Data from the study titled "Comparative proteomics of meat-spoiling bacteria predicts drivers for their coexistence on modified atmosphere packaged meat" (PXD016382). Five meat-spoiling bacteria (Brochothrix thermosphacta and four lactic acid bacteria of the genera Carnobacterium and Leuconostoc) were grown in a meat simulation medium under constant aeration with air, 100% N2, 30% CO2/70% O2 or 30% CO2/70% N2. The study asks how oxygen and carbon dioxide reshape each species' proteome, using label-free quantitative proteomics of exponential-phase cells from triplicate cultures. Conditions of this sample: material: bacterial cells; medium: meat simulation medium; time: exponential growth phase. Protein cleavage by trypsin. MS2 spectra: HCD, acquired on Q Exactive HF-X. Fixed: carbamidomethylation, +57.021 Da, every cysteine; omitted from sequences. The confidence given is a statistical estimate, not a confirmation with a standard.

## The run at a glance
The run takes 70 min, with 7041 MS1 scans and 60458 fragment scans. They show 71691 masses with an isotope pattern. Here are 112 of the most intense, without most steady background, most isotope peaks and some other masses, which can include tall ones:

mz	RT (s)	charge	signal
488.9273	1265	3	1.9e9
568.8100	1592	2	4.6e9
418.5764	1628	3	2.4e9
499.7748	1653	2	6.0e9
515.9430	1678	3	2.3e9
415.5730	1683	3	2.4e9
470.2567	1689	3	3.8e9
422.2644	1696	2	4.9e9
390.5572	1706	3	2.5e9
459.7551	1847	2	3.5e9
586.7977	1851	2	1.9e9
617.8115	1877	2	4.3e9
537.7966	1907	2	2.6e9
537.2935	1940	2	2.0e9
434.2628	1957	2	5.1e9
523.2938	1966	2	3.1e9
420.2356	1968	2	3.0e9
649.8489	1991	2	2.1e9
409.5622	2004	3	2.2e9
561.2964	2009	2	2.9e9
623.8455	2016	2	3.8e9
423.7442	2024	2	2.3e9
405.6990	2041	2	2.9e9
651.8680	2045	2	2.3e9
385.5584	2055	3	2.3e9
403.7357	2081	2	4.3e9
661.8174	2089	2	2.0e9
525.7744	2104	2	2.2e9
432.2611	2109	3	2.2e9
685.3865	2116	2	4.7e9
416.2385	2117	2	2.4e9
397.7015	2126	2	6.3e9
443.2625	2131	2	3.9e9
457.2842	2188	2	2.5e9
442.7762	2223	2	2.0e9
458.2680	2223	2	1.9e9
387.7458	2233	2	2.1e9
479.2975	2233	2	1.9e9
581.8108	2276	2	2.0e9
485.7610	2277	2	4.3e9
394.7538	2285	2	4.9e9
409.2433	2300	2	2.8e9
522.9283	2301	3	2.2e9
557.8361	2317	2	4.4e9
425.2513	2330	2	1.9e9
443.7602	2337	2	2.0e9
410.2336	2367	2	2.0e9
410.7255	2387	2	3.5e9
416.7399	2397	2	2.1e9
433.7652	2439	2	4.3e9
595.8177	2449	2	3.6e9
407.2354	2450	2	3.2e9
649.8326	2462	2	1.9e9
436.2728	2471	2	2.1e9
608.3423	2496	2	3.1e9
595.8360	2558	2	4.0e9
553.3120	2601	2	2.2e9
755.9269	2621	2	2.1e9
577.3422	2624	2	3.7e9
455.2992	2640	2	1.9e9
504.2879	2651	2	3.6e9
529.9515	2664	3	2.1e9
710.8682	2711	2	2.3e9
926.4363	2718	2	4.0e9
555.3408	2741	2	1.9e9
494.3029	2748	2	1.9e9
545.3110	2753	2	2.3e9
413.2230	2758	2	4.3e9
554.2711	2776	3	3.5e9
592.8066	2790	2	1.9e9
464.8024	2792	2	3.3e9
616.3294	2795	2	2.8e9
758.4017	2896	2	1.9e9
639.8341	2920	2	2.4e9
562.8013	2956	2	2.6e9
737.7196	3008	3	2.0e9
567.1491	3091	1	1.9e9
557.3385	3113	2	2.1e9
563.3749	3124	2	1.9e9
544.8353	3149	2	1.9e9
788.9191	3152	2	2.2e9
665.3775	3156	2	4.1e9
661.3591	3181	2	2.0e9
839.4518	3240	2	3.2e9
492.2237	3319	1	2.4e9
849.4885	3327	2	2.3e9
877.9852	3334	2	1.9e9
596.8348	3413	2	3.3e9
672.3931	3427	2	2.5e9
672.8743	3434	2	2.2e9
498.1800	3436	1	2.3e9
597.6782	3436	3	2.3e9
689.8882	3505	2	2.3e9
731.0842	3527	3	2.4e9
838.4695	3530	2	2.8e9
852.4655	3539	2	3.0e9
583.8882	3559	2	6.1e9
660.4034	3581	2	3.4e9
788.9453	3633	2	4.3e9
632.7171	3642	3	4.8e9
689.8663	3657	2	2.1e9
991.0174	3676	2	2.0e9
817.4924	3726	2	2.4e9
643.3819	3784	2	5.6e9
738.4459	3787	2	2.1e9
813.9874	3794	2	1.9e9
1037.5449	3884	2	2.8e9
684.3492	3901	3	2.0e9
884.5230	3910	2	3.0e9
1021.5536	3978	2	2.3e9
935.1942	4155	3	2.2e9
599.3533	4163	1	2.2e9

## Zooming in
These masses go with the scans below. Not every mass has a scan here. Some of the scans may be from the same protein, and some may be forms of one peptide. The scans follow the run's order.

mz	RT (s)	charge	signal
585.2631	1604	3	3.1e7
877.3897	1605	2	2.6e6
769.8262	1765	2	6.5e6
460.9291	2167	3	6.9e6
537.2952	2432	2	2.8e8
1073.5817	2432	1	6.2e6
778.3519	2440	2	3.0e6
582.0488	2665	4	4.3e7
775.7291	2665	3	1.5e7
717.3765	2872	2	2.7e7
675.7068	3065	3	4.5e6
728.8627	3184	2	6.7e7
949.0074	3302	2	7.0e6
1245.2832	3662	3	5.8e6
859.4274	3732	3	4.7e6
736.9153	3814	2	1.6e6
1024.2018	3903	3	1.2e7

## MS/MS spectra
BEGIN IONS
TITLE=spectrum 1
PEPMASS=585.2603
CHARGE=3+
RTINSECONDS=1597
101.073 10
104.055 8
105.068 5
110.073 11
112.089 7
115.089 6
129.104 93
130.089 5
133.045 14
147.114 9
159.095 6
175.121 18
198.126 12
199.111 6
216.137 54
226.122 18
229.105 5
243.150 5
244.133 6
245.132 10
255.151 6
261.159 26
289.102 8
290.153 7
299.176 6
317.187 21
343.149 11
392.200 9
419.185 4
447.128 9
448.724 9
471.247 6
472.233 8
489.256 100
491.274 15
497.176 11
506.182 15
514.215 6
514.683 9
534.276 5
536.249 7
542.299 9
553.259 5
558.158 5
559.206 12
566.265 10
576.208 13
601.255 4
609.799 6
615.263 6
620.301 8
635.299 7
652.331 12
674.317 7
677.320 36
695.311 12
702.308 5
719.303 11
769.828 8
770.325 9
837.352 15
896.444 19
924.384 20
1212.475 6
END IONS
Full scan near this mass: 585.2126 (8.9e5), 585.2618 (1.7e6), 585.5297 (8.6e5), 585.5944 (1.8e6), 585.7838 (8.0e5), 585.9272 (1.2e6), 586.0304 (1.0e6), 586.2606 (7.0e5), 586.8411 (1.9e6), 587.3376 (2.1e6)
Peak identities: 147.114 = y1, 261.159 = y2, 392.200 = y3, 489.256 = y4, 245.132 = y4^2, 620.301 = y5, 677.320 = y6, 837.352 = y7, 419.185 = y7^2, 924.384 = y8, 1212.475 = y10, 719.303 = y12^2, 769.828 = y13^2, 216.137 = b2, 317.187 = b3, 159.095 = b3^2, 542.299 = b5, 129.104 = y1-H2O, 130.089 = y1-NH3, 243.150 = y2-H2O, 244.133 = y2-NH3, 471.247 = y4-H2O, 472.233 = y4-NH3, 198.126 = b2-H2O, 199.111 = b2-NH3, 299.176 = b3-H2O, 226.122 = int(PQ), 229.105 = int(MP), 289.102 = int(QC), 343.149 = int(PMN), 514.215 = int(PQCQ), 101.073 = immonium Q, 104.055 = immonium M, 133.045 = immonium C(cam), 770.325 = y13^2 13C
Assignment: SKTPQCQSCGMPMNK (prob. 0.90)

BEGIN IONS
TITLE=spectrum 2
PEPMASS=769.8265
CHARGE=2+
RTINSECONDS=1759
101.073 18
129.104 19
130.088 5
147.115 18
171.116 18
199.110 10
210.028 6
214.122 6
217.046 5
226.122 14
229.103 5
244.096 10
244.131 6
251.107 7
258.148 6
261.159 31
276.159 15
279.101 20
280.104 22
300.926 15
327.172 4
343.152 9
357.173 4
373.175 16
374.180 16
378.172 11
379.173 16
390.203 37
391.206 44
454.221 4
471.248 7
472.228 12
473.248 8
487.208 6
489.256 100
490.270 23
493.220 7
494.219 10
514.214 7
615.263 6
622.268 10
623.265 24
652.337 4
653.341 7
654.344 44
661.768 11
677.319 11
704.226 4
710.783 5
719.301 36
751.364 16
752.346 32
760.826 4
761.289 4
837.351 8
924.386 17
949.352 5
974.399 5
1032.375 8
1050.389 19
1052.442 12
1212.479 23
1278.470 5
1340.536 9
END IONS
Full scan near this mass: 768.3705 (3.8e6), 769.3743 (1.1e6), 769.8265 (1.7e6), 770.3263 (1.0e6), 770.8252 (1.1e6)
Relative to scan 1, this peptide measures about 215.12 Da lighter. Recurring here: scan 1's y1, y2, y4, y6, y7, y8, y10 and y12^2. Shifted by that mass: that scan's b5 to 327.172 (b3 here).
Peak identities: 147.115 = y1, 261.159 = y2, 489.256 = y4, 677.319 = y6, 837.351 = y7, 924.386 = y8, 1052.442 = y9, 1212.479 = y10, 1340.536 = y11, 719.301 = y12^2, 199.110 = b2, 327.172 = b3, 487.208 = b4, 615.263 = b5, 1050.389 = b9, 129.104 = y1-H2O, 130.088 = y1-NH3, 244.131 = y2-NH3, 471.248 = y4-H2O, 472.228 = y4-NH3, 661.768 = y11-H2O^2, 710.783 = y12-NH3^2, 1032.375 = b9-H2O, 171.116 = a2, 760.826 = parent-H2O^2, 226.122 = int(PQ), 229.103 = int(MP), 514.214 = int(PQCQ), 101.073 = immonium Q
Assignment: TPQCQSCGMPMNK (prob. 0.99)

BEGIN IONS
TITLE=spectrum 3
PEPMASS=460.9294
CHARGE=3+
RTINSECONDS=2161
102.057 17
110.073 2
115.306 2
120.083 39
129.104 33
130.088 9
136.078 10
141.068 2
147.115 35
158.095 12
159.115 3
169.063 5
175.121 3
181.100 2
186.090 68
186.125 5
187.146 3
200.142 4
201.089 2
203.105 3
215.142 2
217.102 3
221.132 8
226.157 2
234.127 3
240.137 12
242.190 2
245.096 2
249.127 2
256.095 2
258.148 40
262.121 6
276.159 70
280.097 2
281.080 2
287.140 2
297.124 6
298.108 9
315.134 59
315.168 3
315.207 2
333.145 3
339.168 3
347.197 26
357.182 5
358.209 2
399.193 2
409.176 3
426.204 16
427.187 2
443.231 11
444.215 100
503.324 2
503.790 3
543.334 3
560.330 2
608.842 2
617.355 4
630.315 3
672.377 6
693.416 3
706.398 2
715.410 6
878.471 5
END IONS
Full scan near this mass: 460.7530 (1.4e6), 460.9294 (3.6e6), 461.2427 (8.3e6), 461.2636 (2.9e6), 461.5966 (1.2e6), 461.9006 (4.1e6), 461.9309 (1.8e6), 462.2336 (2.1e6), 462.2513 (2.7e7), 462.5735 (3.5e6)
Peak identities: 147.115 = y1, 276.159 = y2, 503.324 = y4, 715.410 = y6, 358.209 = y6^2, 878.471 = y7, 503.790 = y8^2, 560.330 = y9^2, 617.355 = y10^2, 262.121 = b2, 129.104 = y1-H2O, 130.088 = y1-NH3, 258.148 = y2-H2O, 608.842 = y10-NH3^2, 245.096 = b2-NH3, 234.127 = a2, 102.057 = immonium E, 120.083 = immonium F, 136.078 = immonium Y
Assignment: FNIKYPDKVEK (prob. 0.99)

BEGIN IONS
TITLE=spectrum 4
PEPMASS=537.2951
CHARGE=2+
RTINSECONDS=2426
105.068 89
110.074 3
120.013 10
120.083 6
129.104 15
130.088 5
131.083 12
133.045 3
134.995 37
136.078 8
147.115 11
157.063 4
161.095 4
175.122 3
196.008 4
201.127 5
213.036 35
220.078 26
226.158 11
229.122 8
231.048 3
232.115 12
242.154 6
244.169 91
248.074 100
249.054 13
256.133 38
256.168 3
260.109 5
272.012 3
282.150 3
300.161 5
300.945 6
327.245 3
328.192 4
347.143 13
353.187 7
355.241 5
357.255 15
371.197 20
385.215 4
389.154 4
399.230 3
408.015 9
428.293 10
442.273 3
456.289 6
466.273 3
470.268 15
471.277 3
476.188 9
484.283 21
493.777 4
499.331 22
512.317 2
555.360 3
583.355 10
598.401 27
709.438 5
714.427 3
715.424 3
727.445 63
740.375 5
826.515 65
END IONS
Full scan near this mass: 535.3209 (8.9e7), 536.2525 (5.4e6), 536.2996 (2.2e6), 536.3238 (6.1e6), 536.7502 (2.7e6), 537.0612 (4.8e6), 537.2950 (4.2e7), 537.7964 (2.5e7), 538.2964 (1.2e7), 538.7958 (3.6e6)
Peak identities: 147.115 = y1, 244.169 = y2, 357.255 = y3, 428.293 = y4, 499.331 = y5, 598.401 = y6, 727.445 = y7, 826.515 = y8, 493.777 = y9^2, 248.074 = b2, 347.143 = b3, 476.188 = b4, 129.104 = y1-H2O, 130.088 = y1-NH3, 226.158 = y2-H2O, 709.438 = y7-H2O, 220.078 = a2, 201.127 = int(VE-CO), 229.122 = int(VE), 232.115 = int(CV-CO), 242.154 = int(VAA), 256.168 = int(AAL), 260.109 = int(CV), 282.150 = int(EVA-H2O), 300.161 = int(EVA), 328.192 = int(VEV), 355.241 = int(VAAL), 371.197 = int(EVAA), 389.154 = int(CVE), 399.230 = int(VEVA), 133.045 = immonium C(cam)
Assignment: SCVEVAALPK (prob. 0.99)

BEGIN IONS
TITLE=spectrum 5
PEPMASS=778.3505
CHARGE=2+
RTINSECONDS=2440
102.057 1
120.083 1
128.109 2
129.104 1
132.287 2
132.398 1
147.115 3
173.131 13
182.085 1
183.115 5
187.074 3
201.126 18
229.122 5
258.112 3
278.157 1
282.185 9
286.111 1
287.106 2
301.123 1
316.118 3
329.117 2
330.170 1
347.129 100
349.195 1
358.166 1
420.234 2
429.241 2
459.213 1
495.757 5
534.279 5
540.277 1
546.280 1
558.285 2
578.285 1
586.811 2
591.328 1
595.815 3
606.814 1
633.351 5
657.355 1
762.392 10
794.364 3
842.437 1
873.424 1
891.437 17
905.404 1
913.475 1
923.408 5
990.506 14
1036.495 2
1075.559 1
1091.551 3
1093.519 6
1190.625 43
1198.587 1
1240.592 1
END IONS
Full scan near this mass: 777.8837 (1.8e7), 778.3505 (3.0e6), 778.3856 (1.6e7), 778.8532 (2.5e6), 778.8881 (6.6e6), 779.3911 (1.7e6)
Peak identities: 147.115 = y1, 578.285 = y6, 794.364 = y8, 923.408 = y9, 1036.495 = y10, 1093.519 = y11, 1240.592 = y12, 187.074 = b2, 316.118 = b3, 129.104 = y1-H2O, 905.404 = y9-H2O, 102.057 = immonium E, 120.083 = immonium F
Assignment: ADEFGIETDGSASEK (prob. 0.90)

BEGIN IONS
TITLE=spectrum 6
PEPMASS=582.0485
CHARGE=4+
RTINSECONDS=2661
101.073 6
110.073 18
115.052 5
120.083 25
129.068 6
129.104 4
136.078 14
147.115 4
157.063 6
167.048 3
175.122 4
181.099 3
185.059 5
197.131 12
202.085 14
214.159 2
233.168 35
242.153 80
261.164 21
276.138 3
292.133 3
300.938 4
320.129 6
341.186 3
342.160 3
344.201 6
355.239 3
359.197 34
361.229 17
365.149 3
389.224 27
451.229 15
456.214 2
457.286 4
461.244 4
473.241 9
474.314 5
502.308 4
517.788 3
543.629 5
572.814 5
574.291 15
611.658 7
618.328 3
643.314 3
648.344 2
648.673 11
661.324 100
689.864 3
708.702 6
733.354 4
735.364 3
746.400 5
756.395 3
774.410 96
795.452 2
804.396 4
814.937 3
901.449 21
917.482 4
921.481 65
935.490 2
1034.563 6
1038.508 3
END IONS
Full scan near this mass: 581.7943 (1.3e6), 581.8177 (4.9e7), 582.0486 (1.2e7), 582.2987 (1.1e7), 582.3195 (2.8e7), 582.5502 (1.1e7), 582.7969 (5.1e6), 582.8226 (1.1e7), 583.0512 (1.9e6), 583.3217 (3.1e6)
Peak identities: 175.122 = y1, 618.328 = y5, 733.354 = y6, 804.396 = y7, 901.449 = y8, 451.229 = y8^2, 1038.508 = y9, 689.864 = y12^2, 746.400 = y13^2, 814.937 = y14^2, 543.629 = y14^3, 611.658 = y16^3, 708.702 = y18^3, 202.085 = b2, 365.149 = b3, 185.059 = b2-NH3, 101.073 = immonium Q, 110.073 = immonium H, 120.083 = immonium F, 136.078 = immonium Y
Assignment: SNYQGFHIQVLHPADENTVR (prob. 0.99)
Likely also present: GALFISTNPDK/2 at m/z 581.82, with 129.068 = b2, 147.115 = y1, 242.153 = b3, 359.197 = y3, 389.224 = b4, 473.241 = y4, 502.308 = b5, 574.291 = y5, 661.324 = y6, 774.410 = y7, 921.481 = y8, 1034.563 = y9

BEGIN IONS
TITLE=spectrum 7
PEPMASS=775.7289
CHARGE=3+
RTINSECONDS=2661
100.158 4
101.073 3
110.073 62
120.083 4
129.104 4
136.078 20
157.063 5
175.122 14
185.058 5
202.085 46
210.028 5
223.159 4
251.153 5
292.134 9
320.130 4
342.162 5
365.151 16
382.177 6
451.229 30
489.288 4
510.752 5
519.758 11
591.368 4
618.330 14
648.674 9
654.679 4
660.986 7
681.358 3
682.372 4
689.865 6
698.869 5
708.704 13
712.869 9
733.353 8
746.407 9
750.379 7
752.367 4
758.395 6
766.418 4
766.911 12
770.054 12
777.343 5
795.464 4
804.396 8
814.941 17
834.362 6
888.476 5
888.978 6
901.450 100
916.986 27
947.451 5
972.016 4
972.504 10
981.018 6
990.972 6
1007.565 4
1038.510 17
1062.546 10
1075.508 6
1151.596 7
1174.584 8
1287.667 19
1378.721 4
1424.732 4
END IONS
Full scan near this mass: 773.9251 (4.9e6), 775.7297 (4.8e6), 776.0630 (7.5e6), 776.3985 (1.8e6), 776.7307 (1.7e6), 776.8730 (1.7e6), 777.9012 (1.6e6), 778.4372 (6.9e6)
The same neutral mass as scan 6, in a different charge state and at about the same time. Recurring here: scan 6's y7, y8, y8^2, y9, y12^2, y13^2, y14^2 and y18^3.
Peak identities: 175.122 = y1, 489.288 = y4, 618.330 = y5, 733.353 = y6, 804.396 = y7, 901.450 = y8, 451.229 = y8^2, 1038.510 = y9, 519.758 = y9^2, 1151.596 = y10, 1378.721 = y12, 689.865 = y12^2, 746.407 = y13^2, 814.941 = y14^2, 888.476 = y15^2, 916.986 = y16^2, 981.018 = y17^2, 1062.546 = y18^2, 708.704 = y18^3, 202.085 = b2, 365.151 = b3, 834.362 = b7, 947.451 = b8, 1075.508 = b9, 1174.584 = b10, 1287.667 = b11, 1424.732 = b12, 712.869 = b12^2, 510.752 = y9-H2O^2, 681.358 = y12-NH3^2, 972.016 = y17-H2O^2, 972.504 = y17-NH3^2, 185.058 = b2-NH3, 770.054 = parent-NH3^3, 223.159 = int(HI-CO), 251.153 = int(HI), 292.134 = int(YQ), 342.162 = int(GFH), 101.073 = immonium Q, 110.073 = immonium H, 120.083 = immonium F, 136.078 = immonium Y, 888.978 = y15^2 13C
Assignment: SNYQGFHIQVLHPADENTVR (prob. 0.99)

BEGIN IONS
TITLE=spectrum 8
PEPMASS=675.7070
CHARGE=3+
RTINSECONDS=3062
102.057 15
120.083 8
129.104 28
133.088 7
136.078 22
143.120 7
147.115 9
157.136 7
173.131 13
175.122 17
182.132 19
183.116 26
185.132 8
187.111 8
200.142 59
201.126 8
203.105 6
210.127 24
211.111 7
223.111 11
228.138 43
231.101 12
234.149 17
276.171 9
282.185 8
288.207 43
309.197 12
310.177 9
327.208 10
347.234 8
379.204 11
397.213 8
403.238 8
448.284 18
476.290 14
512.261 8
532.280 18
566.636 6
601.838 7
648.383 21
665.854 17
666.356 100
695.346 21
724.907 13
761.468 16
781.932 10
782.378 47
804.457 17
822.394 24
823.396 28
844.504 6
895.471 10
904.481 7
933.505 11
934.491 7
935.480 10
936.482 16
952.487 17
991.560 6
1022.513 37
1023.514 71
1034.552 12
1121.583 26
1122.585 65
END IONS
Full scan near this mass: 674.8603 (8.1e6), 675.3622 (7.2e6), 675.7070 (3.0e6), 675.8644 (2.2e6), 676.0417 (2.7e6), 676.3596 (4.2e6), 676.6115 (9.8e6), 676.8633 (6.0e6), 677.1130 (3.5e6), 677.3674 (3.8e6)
Peak identities: 147.115 = y1, 234.149 = y2, 347.234 = y3, 448.284 = y4, 804.457 = y7, 933.505 = y8, 1034.552 = y9, 648.383 = b6, 761.468 = b7, 991.560 = b9, 129.104 = y1-H2O, 282.185 = b3-NH3, 532.280 = b5-NH3, 844.504 = b8-H2O, 102.057 = immonium E, 136.078 = immonium Y
Assignment: KLGYSVLTETEENITLSK (prob. 0.99)
Likely also present: LAEKLELGPHNFVNSTGLSYEDIR/4 at m/z 676.36, with 175.122 = y1, 185.132 = b2, 288.207 = y2, 403.238 = y3, 695.346 = y5, 782.378 = y6, 895.471 = y7, 952.487 = y8

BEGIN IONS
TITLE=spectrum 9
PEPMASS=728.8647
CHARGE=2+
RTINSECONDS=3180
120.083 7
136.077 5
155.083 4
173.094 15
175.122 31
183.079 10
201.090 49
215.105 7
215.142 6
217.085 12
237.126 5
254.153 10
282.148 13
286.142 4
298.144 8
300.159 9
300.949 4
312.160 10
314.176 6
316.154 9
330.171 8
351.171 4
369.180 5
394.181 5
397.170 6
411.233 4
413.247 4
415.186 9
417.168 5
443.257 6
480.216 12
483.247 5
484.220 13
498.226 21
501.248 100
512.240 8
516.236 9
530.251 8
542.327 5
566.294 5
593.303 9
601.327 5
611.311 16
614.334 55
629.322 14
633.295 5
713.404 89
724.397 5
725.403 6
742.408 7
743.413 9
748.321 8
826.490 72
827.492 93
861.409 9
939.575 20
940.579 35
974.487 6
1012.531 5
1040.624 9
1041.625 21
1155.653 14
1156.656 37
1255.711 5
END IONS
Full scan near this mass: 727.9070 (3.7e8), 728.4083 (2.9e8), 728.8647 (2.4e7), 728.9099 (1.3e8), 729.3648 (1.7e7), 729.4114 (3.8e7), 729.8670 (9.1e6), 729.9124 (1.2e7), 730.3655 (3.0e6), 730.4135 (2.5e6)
Peak identities: 633.295 = y6, 748.321 = y7, 861.409 = y8, 974.487 = y9, 394.181 = b3-H2O, 237.126 = a2, 120.083 = immonium F, 136.077 = immonium Y
Assignment: YTFALLDGEDNAK (prob. 0.90)

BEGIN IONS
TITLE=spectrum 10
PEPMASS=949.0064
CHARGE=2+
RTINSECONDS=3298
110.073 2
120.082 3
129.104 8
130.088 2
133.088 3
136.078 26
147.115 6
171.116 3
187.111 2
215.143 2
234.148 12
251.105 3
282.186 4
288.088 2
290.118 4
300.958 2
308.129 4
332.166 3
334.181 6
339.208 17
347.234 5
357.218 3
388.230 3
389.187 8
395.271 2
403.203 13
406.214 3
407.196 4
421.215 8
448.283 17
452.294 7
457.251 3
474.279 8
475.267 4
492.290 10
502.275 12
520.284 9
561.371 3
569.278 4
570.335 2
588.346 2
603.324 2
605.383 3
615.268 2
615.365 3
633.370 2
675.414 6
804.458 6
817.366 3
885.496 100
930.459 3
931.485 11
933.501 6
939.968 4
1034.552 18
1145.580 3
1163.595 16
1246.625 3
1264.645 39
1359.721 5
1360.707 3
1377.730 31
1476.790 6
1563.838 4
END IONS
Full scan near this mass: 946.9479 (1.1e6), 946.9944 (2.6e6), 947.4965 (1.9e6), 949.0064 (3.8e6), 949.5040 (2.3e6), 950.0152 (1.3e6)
Compared with scan 8, the neutral mass is about 128.10 Da lighter. The peaks in common include that scan's y1, y2, y3, y4, y7, y8 and y9. Moved by the same mass: scan 8's b6 to 520.284 (b5 here), b7 to 633.370 (b6 here).
Peak identities: 147.115 = y1, 234.148 = y2, 347.234 = y3, 448.283 = y4, 561.371 = y5, 675.414 = y6, 804.458 = y7, 933.501 = y8, 1034.552 = y9, 1163.595 = y10, 1264.645 = y11, 1377.730 = y12, 1476.790 = y13, 1563.838 = y14, 171.116 = b2, 334.181 = b3, 421.215 = b4, 520.284 = b5, 633.370 = b6, 129.104 = y1-H2O, 130.088 = y1-NH3, 1145.580 = y10-H2O, 1246.625 = y11-H2O, 1359.721 = y12-H2O, 1360.707 = y12-NH3, 403.203 = b4-H2O, 502.275 = b5-H2O, 615.365 = b6-H2O, 492.290 = a5, 187.111 = int(SV), 215.143 = int(LT), 251.105 = int(YS), 290.118 = int(GYS-H2O), 308.129 = int(GYS), 407.196 = int(GYSV), 136.078 = immonium Y
Assignment: LGYSVLTETEENITLSK (prob. 0.99)

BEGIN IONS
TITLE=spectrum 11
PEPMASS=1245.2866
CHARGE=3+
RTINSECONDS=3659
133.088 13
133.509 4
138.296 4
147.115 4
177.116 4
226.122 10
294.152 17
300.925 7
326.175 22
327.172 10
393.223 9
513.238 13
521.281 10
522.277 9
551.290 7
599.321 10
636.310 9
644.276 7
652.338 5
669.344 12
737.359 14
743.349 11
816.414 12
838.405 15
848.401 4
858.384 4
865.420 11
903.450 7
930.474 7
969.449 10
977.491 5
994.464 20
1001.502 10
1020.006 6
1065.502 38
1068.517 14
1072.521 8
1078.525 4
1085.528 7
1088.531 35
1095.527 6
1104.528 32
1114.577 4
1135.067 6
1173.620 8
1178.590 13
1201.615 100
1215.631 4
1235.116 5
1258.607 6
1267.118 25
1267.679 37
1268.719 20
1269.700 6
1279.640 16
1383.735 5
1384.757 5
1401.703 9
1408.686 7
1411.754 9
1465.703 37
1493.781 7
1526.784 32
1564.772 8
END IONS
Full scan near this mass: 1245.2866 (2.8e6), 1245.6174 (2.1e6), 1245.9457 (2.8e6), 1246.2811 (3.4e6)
Peak identities: 147.115 = y1, 294.152 = y2, 393.223 = y3, 521.281 = y4, 636.310 = y5, 737.359 = y6, 865.420 = y7, 994.464 = y8, 1065.502 = y9, 1178.590 = y10, 1279.640 = y11, 1408.686 = y12, 1465.703 = y13, 1564.772 = y14, 1104.528 = y20^2, 1267.118 = y23^2, 522.277 = b5, 669.344 = b6, 816.414 = b7, 903.450 = b8, 1088.531 = b10, 1201.615 = b11, 1411.754 = b13, 1526.784 = b14, 1020.006 = b19^2, 1085.528 = b20^2, 1135.067 = b21^2, 1001.502 = y9-CH4SO, 1215.631 = y11-CH4SO, 1401.703 = y13-CH4SO, 1072.521 = y20-CH4SO^2, 1095.527 = y20-H2O^2, 1235.116 = y23-CH4SO^2, 1258.607 = y23-NH3^2, 1173.620 = a11, 226.122 = int(PQ), 326.175 = int(PLD), 327.172 = int(PQT), 513.238 = int(PQTGE), 551.290 = int(PLDPQ), 644.276 = int(PQTGEM), 652.338 = int(PLDPQT)
Assignment: VGDLHFFSGQIPLDPQTGEMVGETIAEQTDQVM(ox)K (prob. 0.99)

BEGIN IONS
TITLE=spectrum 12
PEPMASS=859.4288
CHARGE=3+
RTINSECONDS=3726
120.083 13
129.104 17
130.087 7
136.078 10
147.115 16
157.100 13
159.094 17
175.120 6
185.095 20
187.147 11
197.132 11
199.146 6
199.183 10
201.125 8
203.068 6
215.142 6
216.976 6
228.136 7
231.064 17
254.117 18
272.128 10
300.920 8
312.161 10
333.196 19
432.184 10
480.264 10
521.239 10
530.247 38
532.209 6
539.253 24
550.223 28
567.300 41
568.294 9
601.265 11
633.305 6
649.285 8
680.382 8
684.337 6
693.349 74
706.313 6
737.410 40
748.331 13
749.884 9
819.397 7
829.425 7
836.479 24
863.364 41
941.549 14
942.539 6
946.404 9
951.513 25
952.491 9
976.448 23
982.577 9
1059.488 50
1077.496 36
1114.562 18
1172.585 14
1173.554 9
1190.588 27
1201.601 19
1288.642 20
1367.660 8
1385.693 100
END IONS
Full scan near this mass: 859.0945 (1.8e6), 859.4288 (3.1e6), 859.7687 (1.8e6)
Peak identities: 147.115 = y1, 333.196 = y2, 480.264 = y3, 567.300 = y4, 680.382 = y5, 737.410 = y6, 836.479 = y7, 951.513 = y8, 1114.562 = y9, 1201.601 = y10, 1288.642 = y11, 1385.693 = y12, 693.349 = y12^2, 749.884 = y13^2, 231.064 = b2, 601.265 = b6, 748.331 = b7, 863.364 = b8, 432.184 = b8^2, 976.448 = b9, 1077.496 = b10, 539.253 = b10^2, 1190.588 = b11, 129.104 = y1-H2O, 130.087 = y1-NH3, 684.337 = y12-H2O^2, 1059.488 = b10-H2O, 530.247 = b10-H2O^2, 1172.585 = b11-H2O, 1173.554 = b11-NH3, 203.068 = a2, 157.100 = int(VG), 185.095 = int(PS), 187.147 = int(IT-CO), 197.132 = int(IT-H2O), 201.125 = int(IS), 215.142 = int(IT), 254.117 = int(PSS-H2O), 272.128 = int(PSS), 550.223 = int(PSSYD), 120.083 = immonium F, 136.078 = immonium Y, 159.094 = immonium W
Assignment: DDGGKQFDITLPSSYDVGISFWK at M+1 (prob. 0.99)

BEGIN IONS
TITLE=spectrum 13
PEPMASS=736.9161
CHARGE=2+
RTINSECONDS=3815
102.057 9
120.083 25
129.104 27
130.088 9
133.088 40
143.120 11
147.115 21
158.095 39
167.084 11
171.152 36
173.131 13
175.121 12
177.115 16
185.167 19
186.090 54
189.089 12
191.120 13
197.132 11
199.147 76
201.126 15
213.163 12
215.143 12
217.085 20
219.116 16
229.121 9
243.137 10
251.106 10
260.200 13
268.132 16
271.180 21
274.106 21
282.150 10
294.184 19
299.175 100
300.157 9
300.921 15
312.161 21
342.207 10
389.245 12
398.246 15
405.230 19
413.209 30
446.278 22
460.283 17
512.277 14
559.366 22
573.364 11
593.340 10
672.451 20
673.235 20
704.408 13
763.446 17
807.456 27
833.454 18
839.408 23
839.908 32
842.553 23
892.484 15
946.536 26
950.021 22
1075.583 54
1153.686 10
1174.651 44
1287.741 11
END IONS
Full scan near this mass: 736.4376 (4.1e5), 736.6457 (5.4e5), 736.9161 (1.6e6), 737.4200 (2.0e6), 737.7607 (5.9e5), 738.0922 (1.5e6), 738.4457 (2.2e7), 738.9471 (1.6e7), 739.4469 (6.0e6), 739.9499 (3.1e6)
Peak identities: 147.115 = y1, 260.200 = y2, 389.245 = y3, 460.283 = y4, 573.364 = y5, 704.408 = y6, 833.454 = y7, 946.536 = y8, 1075.583 = y9, 1174.651 = y10, 1287.741 = y11, 186.090 = b2, 299.175 = b3, 398.246 = b4, 129.104 = y1-H2O, 130.088 = y1-NH3, 282.150 = b3-NH3, 158.095 = a2, 271.180 = a3, 342.207 = int(LVE), 102.057 = immonium E
Assignment: NALVEIEMIAEIK (prob. 0.99)

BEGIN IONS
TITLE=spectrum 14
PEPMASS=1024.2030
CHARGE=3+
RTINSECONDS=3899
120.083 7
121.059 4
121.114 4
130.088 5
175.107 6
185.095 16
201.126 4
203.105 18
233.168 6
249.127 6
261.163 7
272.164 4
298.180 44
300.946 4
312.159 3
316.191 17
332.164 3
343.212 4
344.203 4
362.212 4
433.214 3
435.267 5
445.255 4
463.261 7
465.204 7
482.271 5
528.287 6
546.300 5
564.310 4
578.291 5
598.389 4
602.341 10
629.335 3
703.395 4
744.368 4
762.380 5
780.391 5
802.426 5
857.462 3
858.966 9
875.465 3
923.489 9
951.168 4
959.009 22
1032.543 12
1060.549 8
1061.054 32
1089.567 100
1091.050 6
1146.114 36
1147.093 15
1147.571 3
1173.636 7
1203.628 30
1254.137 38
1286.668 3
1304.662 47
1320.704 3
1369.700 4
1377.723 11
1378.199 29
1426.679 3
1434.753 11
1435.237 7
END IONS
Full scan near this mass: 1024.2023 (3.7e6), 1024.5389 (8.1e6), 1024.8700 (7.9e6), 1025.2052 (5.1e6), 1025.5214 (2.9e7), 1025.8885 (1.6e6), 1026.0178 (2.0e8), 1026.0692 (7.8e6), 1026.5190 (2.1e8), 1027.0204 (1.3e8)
Peak identities: 343.212 = y3, 598.389 = y5, 802.426 = y15^2, 858.966 = y16^2, 923.489 = y17^2, 959.009 = y18^2, 1032.543 = y19^2, 1061.054 = y20^2, 1089.567 = y21^2, 1146.114 = y22^2, 1203.628 = y23^2, 1254.137 = y24^2, 1304.662 = y25^2, 1378.199 = y26^2, 1434.753 = y27^2, 203.105 = b2, 316.191 = b3, 463.261 = b4, 564.310 = b5, 780.391 = b7, 1369.700 = y26-NH3^2, 185.095 = b2-H2O, 298.180 = b3-H2O, 445.255 = b4-H2O, 546.300 = b5-H2O, 762.380 = b7-H2O, 875.465 = b8-H2O, 175.107 = a2, 435.267 = a4, 233.168 = int(IF-CO), 249.127 = int(FT), 261.163 = int(IF), 344.203 = int(TIF-H2O), 362.212 = int(TIF), 465.204 = int(FTTD), 120.083 = immonium F
Assignment: TTIFTTDLGGFAELNEAYSAALGEVRPAR (prob. 0.99)

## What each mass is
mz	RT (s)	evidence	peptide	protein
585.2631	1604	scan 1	SKTPQCQSCGMPMNK	Putative zinc ribbon domain-containing protein (A0A1D2L4Q4)
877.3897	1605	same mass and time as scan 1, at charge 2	SKTPQCQSCGMPMNK	Putative zinc ribbon domain-containing protein (A0A1D2L4Q4)
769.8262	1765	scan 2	TPQCQSCGMPMNK	Putative zinc ribbon domain-containing protein (A0A1D2L4Q4)
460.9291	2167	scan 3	FNIKYPDKVEK	Lipoprotein (A0A1D2LFS4)
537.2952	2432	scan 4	SCVEVAALPK	RidA family protein (A0A1D2LZJ1)
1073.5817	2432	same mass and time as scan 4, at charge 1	SCVEVAALPK	RidA family protein (A0A1D2LZJ1)
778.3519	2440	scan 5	ADEFGIETDGSASEK	Putative zinc ribbon domain-containing protein (A0A1D2L4Q4)
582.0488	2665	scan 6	SNYQGFHIQVLHPADENTVR	N-acetyltransferase (A0A1D2K1M5)
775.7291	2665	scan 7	SNYQGFHIQVLHPADENTVR	N-acetyltransferase (A0A1D2K1M5)
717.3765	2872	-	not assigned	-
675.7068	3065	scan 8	KLGYSVLTETEENITLSK	N-acetyltransferase (A0A1D2K1M5)
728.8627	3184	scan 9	YTFALLDGEDNAK	N-acetyltransferase (A0A1D2K1M5)
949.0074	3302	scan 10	LGYSVLTETEENITLSK	N-acetyltransferase (A0A1D2K1M5)
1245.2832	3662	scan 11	VGDLHFFSGQIPLDPQTGEMVGETIAEQTDQVM(ox)K	RidA family protein (A0A1D2LZJ1)
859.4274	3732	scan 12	DDGGKQFDITLPSSYDVGISFWK at M+1	N-acetyltransferase (A0A1D2K1M5)
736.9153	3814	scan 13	NALVEIEMIAEIK	RidA family protein (A0A1D2LZJ1)
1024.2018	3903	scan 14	TTIFTTDLGGFAELNEAYSAALGEVRPAR	RidA family protein (A0A1D2LZJ1)

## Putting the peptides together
- Scans 1, 2 and 5: 3 peptides of Putative zinc ribbon domain-containing protein (BTBSAS_50074, A0A1D2L4Q4). These scans cover residues 2-31 of its 89 residues.
- Scans 4, 11, 13 and 14: 4 peptides of RidA family protein (CNY62_01245, A0A1D2LZJ1). These scans cover residues 22-55 and 74-125 of its 126 residues.
- Scans 6, 7, 8, 9, 10 and 12: 5 peptides of N-acetyltransferase (BTBSAS_280016, A0A1D2K1M5). These scans cover residues 2-21, 58-70 and 115-155 of its 157 residues.